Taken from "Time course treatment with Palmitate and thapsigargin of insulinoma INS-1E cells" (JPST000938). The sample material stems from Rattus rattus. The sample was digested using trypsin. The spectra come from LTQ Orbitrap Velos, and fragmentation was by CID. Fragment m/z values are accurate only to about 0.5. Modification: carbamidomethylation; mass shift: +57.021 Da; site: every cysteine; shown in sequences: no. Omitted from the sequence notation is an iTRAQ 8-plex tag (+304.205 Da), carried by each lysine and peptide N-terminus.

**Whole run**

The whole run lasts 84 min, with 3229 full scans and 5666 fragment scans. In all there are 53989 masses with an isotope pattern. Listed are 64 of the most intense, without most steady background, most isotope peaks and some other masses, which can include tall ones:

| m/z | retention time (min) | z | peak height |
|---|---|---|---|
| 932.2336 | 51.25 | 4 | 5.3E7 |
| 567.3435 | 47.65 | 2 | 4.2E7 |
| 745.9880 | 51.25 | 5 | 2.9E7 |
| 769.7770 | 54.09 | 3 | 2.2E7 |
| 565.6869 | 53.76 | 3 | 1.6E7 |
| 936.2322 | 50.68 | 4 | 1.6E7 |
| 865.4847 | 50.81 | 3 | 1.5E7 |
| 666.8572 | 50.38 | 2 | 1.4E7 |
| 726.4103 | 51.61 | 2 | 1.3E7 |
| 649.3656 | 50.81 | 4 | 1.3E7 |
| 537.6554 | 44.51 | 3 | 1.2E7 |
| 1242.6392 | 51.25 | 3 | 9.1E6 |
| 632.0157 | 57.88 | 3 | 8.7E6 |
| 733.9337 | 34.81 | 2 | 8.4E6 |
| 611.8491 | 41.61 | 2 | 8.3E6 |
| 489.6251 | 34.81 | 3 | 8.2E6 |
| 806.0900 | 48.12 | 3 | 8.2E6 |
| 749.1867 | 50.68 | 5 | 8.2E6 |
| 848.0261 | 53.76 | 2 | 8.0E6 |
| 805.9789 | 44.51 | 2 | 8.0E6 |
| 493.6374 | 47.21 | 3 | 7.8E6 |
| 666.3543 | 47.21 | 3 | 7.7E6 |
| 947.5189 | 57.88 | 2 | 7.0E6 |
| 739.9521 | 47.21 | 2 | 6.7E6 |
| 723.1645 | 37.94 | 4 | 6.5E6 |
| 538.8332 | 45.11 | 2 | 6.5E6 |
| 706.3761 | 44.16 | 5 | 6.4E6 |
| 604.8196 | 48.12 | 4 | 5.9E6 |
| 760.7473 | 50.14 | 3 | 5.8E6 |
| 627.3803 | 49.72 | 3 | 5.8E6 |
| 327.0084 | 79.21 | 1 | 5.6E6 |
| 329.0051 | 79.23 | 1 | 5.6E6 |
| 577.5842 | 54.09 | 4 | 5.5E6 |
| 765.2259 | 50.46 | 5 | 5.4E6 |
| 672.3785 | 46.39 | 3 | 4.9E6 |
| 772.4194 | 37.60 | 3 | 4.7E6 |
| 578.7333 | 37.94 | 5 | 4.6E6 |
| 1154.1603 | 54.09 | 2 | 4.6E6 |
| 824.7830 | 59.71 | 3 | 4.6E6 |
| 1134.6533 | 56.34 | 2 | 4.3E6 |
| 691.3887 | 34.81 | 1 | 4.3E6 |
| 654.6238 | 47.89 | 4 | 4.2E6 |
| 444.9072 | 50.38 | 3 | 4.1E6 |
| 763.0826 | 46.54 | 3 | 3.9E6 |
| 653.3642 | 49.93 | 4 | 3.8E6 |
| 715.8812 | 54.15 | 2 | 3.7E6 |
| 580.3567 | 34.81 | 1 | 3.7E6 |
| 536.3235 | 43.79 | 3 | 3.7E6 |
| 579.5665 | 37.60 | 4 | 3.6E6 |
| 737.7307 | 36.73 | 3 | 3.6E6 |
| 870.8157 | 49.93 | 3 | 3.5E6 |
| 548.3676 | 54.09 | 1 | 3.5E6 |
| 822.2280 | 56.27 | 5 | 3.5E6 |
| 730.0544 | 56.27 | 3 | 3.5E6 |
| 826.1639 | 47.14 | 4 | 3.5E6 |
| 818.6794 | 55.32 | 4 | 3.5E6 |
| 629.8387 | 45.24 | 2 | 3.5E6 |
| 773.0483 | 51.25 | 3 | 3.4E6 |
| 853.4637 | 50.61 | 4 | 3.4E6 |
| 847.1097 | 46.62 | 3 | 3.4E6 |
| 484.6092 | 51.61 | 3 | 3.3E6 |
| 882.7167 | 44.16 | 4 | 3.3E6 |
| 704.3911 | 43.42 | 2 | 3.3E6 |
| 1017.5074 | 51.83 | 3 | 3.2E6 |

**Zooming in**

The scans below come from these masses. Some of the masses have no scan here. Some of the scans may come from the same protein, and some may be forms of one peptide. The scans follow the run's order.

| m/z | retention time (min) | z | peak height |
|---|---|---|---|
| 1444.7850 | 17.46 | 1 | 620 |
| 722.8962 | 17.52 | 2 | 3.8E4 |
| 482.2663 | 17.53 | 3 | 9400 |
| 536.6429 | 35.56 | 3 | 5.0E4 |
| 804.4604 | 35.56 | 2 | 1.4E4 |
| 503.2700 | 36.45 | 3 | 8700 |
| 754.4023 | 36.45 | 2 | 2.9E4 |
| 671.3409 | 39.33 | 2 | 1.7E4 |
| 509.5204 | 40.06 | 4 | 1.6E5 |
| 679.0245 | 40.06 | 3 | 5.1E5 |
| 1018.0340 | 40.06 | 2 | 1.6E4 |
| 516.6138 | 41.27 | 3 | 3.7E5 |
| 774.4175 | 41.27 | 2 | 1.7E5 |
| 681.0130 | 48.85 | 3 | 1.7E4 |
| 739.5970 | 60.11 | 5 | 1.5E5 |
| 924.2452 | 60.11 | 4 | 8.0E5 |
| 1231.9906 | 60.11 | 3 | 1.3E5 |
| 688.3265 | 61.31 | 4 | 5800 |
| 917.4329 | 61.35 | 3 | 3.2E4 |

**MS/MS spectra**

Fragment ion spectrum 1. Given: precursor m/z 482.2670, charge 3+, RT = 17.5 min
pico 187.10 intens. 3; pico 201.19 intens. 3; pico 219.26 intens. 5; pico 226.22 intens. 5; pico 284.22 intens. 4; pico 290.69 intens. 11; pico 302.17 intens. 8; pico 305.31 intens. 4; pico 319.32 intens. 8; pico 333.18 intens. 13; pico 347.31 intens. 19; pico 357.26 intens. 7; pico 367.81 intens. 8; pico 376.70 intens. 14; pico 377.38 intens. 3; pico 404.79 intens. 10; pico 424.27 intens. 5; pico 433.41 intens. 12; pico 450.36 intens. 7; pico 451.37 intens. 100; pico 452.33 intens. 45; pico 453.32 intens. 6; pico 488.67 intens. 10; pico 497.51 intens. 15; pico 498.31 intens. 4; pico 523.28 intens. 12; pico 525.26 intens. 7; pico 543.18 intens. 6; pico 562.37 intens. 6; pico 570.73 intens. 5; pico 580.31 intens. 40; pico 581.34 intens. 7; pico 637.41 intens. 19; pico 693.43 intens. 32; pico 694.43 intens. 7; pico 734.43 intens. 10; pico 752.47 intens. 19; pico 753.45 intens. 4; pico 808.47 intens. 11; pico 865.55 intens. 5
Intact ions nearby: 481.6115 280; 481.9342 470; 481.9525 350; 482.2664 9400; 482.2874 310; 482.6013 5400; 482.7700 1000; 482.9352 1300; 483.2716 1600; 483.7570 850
Rank 1: M(ox)EGNLEK 98%
Ion assignments: y(1)(2+) at 226.22, y(2)(2+) at 290.69, y(3)(2+) at 347.31, b(4)-H2O(2+) at 367.81, b(4)(2+) at 376.70, y(1) at 451.37, y(6)(2+) at 497.51, y(2)-H2O at 562.37, y(2) at 580.31, b(2) at 581.34, y(3) at 693.43, y(3) 13C at 694.43, b(4)-H2O at 734.43, b(4) at 752.47, b(4) 13C at 753.45, b(5) at 865.55

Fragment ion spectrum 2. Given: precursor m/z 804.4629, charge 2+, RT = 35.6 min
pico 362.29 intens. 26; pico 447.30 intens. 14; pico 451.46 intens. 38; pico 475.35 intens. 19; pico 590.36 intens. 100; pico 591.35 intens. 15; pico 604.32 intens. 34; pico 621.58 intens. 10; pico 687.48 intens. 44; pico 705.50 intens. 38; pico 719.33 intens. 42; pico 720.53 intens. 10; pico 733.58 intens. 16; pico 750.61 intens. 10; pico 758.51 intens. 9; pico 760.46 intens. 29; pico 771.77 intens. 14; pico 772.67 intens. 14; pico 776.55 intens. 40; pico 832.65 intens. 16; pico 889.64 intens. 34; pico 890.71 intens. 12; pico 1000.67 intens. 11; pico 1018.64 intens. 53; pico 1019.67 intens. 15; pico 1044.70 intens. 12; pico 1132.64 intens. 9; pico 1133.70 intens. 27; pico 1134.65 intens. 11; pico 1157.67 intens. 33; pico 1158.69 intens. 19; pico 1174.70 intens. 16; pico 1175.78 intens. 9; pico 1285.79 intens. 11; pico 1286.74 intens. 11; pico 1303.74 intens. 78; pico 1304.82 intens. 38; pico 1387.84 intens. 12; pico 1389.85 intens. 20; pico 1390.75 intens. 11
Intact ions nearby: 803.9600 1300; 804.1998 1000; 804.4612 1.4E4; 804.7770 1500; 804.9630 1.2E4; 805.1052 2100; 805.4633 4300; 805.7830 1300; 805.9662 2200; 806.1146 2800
Rank 1: GIDEGPNGLK 99%
Ion assignments: b(1) at 362.29, a(2) at 447.30, y(1) at 451.46, b(2) at 475.35, b(3) at 590.36, b(3) 13C at 591.35, y(3) at 621.58, b(4) at 719.33, b(5)-H2O at 758.51, b(5) at 776.55, y(5) at 832.65, y(6) at 889.64, y(6) 13C at 890.71, y(7)-H2O at 1000.67, y(7) at 1018.64, y(7) 13C at 1019.67, b(8) at 1044.70, y(8) at 1133.70, y(8) 13C at 1134.65, b(9) at 1157.67, b(9) 13C at 1158.69

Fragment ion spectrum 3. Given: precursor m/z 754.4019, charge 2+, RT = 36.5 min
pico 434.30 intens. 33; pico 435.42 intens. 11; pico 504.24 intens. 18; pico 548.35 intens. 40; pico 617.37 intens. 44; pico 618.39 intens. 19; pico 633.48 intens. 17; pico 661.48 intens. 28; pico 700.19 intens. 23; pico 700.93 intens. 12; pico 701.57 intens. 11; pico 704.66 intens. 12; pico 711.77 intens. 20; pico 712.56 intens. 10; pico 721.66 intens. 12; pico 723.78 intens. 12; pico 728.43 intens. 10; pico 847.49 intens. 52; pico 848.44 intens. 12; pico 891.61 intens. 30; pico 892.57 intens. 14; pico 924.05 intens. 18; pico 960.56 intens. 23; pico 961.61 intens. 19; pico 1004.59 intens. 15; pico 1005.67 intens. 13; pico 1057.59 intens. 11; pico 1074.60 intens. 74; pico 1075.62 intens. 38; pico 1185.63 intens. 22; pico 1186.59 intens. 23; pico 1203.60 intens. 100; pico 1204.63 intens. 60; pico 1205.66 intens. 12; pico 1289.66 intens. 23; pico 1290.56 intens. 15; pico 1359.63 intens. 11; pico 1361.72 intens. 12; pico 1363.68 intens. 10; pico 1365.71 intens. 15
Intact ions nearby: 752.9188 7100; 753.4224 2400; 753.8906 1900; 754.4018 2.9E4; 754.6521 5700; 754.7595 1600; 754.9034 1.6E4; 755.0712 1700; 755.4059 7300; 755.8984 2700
Rank 1: ENLTELSGGQR 99%
Ion assignments: b(1) at 434.30, b(1) 13C at 435.42, y(5) at 504.24, b(2) at 548.35, y(6) at 617.37, y(6) 13C at 618.39, a(3) at 633.48, b(3) at 661.48, y(7)-H2O at 728.43, y(8) at 847.49, y(8) 13C at 848.44, b(5) at 891.61, b(5) 13C at 892.57, y(9) at 960.56, b(6) at 1004.59, y(10)-NH3 at 1057.59, y(10) at 1074.60, y(10) 13C at 1075.62

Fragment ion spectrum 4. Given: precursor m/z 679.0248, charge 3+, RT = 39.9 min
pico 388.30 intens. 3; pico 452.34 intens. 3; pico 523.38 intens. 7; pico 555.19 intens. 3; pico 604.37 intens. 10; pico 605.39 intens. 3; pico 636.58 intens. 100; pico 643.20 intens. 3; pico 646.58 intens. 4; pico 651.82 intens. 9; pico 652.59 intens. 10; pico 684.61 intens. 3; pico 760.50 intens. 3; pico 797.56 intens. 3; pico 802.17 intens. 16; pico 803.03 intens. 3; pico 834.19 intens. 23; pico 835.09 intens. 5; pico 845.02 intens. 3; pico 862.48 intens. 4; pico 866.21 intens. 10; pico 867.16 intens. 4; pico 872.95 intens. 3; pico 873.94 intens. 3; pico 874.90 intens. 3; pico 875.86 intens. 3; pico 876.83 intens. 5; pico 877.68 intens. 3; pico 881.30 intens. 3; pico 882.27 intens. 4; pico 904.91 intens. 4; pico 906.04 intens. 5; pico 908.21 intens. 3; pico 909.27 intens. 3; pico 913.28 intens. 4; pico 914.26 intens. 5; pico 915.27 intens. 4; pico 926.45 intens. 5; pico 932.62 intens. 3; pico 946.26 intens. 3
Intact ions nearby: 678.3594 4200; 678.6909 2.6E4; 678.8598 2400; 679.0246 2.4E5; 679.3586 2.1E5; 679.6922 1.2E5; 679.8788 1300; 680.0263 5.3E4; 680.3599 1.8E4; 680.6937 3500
Rank 1: M(ox)TDEEIM(ox)EKLR 90%
Ion assignments: b(1) at 452.34, y(8)(2+) at 684.61, b(5) at 926.45

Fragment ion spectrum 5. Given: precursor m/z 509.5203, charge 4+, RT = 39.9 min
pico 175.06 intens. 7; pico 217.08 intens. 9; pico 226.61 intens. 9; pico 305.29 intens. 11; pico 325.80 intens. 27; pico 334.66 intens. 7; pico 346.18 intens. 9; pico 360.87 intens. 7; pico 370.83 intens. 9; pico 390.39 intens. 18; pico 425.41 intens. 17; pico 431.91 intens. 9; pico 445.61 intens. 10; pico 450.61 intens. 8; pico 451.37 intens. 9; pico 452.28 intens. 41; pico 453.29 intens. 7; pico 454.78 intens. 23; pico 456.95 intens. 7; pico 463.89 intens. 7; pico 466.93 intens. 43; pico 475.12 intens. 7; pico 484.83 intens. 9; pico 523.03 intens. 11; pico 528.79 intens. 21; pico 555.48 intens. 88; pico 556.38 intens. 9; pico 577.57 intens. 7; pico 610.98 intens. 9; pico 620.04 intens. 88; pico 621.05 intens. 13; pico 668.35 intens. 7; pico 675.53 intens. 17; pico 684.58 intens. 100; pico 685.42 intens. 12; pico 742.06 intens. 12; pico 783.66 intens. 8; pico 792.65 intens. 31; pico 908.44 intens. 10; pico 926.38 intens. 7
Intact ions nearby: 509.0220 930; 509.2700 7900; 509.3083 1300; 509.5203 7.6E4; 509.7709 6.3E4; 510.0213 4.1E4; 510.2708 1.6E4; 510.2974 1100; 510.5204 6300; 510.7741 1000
The same neutral mass as scan 4, at another charge and at about the same time. Recurring here: scan 4's b(1), b(5) and y(8)(2+).
Rank 1: M(ox)TDEEIM(ox)EKLR 99%
Ion assignments: y(1) at 175.06, b(3)(2+) at 334.66, y(3)(2+) at 360.87, y(6)(3+) at 370.83, y(4)(2+) at 425.41, b(1) at 452.28, b(1) 13C at 453.29, b(5)-H2O(2+) at 454.78, y(8)(3+) at 456.95, b(5)(2+) at 463.89, y(10)(3+) at 528.79, y(6)(2+) at 555.48, y(7)-H2O(2+) at 610.98, y(7)(2+) at 620.04, b(3) at 668.35, y(8)-H2O(2+) at 675.53, y(8)(2+) at 684.58, y(9)(2+) at 742.06, y(10)(2+) at 792.65, b(5)-H2O at 908.44, b(5) at 926.38

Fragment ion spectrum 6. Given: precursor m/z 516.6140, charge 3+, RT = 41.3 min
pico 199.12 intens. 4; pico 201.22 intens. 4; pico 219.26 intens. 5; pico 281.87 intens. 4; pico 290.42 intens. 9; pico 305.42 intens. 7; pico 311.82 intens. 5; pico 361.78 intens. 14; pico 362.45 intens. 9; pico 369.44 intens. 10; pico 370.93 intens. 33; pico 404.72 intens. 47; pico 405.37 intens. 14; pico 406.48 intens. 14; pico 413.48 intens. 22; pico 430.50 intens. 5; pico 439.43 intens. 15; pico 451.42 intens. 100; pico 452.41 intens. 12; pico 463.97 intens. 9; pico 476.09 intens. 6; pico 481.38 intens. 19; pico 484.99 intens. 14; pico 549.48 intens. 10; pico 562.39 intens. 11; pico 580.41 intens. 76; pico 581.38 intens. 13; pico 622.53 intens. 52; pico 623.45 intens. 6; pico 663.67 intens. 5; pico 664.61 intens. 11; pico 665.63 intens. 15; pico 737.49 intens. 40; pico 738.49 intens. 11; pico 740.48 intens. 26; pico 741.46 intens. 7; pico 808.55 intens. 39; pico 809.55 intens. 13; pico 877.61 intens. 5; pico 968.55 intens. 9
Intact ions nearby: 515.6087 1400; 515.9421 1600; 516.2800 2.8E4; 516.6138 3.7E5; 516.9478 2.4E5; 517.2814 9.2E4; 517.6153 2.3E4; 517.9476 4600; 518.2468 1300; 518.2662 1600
Rank 1: GFLDACEK 99%
Ion assignments: b(3)(2+) at 311.82, b(1) at 362.45, b(4)(2+) at 369.44, y(3)(2+) at 370.93, b(5)(2+) at 404.72, y(1) at 451.42, y(1) 13C at 452.41, y(5)(2+) at 463.97, a(2) at 481.38, b(6)(2+) at 484.99, b(7)(2+) at 549.48, y(2)-H2O at 562.39, y(2) at 580.41, y(2) 13C at 581.38, b(3) at 622.53, b(3) 13C at 623.45, b(4) at 737.49, b(4) 13C at 738.49, y(3) at 740.48, y(3) 13C at 741.46, b(5) at 808.55, b(5) 13C at 809.55, b(6) at 968.55

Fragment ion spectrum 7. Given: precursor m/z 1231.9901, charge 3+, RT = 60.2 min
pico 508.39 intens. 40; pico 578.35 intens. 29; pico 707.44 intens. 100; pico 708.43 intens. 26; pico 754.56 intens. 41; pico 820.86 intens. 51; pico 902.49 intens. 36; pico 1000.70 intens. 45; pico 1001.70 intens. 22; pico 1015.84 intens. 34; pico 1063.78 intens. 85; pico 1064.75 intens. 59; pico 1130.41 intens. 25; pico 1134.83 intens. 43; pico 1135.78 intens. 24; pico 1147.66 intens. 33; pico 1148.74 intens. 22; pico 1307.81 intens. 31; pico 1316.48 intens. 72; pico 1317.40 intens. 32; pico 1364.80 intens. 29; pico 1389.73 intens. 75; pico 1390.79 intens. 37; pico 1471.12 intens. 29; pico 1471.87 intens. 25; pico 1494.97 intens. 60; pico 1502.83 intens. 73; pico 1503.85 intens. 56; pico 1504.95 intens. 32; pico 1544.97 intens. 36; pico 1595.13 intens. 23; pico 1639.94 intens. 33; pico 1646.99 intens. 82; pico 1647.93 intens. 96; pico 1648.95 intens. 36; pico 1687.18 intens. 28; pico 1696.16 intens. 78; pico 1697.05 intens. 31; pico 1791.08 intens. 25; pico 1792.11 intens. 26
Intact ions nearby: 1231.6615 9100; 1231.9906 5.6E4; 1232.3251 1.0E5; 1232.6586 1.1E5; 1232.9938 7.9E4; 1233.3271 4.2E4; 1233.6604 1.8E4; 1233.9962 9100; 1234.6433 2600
Rank 1: GSEEPPVFLEIHYTGSPNATEAPLVFVGK 99%
Ion assignments: y(2) at 508.39, b(3) at 578.35, b(4) at 707.44, b(4) 13C at 708.43, y(4) at 754.56, b(7) at 1000.70, b(7) 13C at 1001.70, y(7) at 1063.78, y(7) 13C at 1064.75, b(18)(2+) at 1130.41, y(8) at 1134.83, y(8) 13C at 1135.78, b(8) at 1147.66, b(8) 13C at 1148.74, b(22)(2+) at 1316.48, y(10) or b(23)(2+) at 1364.80, b(10) at 1389.73, b(10) 13C at 1390.79, b(25)(2+) at 1471.12, b(11) at 1502.83, b(11) 13C at 1503.85, b(12) at 1639.94, y(13) at 1646.99, y(13) 13C at 1647.93, y(15) at 1791.08, y(15) 13C at 1792.11

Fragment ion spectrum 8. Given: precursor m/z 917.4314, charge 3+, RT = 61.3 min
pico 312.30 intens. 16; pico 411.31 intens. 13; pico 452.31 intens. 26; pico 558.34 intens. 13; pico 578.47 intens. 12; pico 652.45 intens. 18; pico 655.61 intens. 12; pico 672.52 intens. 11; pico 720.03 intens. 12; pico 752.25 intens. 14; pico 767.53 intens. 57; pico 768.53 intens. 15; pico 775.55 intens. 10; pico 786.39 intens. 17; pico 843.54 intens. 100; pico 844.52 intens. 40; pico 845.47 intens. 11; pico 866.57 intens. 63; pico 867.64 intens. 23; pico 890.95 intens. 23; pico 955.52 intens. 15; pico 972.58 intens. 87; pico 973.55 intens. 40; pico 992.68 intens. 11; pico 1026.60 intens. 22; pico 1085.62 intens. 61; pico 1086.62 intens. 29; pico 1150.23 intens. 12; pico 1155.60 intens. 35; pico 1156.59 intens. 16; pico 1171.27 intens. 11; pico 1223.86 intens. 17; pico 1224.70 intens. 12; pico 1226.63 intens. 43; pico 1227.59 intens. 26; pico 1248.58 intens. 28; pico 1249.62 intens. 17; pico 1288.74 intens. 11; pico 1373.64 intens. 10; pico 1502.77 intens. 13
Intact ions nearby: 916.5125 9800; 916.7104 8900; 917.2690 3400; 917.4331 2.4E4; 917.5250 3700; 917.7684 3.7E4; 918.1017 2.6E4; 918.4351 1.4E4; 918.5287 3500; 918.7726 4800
Rank 1: FSLDVCEAM(ox)EYLEGNNFVHR 99%
Ion assignments: y(2) at 312.30, y(3) at 411.31, b(1) at 452.31, y(4) at 558.34, b(7)(2+) at 578.47, b(3) at 652.45, y(5) at 672.52, b(10)(2+) at 752.25, b(4) at 767.53, b(4) 13C at 768.53, y(6) at 786.39, y(7) at 843.54, y(7) 13C at 844.52, b(5) at 866.57, b(5) 13C at 867.64, y(8)-NH3 at 955.52, y(8) at 972.58, y(8) 13C at 973.55, y(16)(2+) at 992.68, b(6) at 1026.60, y(9) at 1085.62, y(9) 13C at 1086.62, y(19)(2+) at 1150.23, b(7) at 1155.60, b(7) 13C at 1156.59, b(8) at 1226.63, b(8) 13C at 1227.59, y(10) at 1248.58, y(10) 13C at 1249.62, b(19)(2+) at 1288.74, b(9) at 1373.64, b(10) at 1502.77

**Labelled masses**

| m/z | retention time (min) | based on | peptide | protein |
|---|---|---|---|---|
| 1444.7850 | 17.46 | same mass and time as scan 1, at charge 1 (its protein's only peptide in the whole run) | M(ox)EGNLEK | Tceal9 (rests on one peptide) |
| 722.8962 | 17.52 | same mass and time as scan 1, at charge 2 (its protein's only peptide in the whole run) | M(ox)EGNLEK | Tceal9 (rests on one peptide) |
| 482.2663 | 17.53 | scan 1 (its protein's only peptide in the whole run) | M(ox)EGNLEK | Tceal9 (rests on one peptide) |
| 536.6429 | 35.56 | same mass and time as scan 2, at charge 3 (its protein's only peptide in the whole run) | GIDEGPNGLK | Gpd1 (rests on one peptide) |
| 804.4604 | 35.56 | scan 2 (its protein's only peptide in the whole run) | GIDEGPNGLK | Gpd1 (rests on one peptide) |
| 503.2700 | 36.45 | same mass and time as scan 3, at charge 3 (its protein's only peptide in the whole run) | ENLTELSGGQR | Smc2 (rests on one peptide) |
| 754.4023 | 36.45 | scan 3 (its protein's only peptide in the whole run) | ENLTELSGGQR | Smc2 (rests on one peptide) |
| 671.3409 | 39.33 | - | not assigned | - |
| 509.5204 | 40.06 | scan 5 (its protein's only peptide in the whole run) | M(ox)TDEEIM(ox)EKLR | Pak2 (rests on one peptide) |
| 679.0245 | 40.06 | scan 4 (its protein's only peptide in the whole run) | M(ox)TDEEIM(ox)EKLR | Pak2 (rests on one peptide) |
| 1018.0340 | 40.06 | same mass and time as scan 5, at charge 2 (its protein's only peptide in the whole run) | M(ox)TDEEIM(ox)EKLR | Pak2 (rests on one peptide) |
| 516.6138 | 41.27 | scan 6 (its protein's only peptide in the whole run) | GFLDACEK | Gfm1 (rests on one peptide) |
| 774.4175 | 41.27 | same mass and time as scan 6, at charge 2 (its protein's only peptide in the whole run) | GFLDACEK | Gfm1 (rests on one peptide) |
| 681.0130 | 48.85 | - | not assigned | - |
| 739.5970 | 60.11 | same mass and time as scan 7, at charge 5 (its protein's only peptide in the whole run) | GSEEPPVFLEIHYTGSPNATEAPLVFVGK | Lap3 (rests on one peptide) |
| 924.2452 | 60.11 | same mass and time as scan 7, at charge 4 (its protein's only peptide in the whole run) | GSEEPPVFLEIHYTGSPNATEAPLVFVGK | Lap3 (rests on one peptide) |
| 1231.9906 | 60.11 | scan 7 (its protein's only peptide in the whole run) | GSEEPPVFLEIHYTGSPNATEAPLVFVGK | Lap3 (rests on one peptide) |
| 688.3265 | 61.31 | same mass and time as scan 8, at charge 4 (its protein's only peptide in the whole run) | FSLDVCEAM(ox)EYLEGNNFVHR | Csk (rests on one peptide) |
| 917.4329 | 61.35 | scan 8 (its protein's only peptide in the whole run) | FSLDVCEAM(ox)EYLEGNNFVHR | Csk (rests on one peptide) |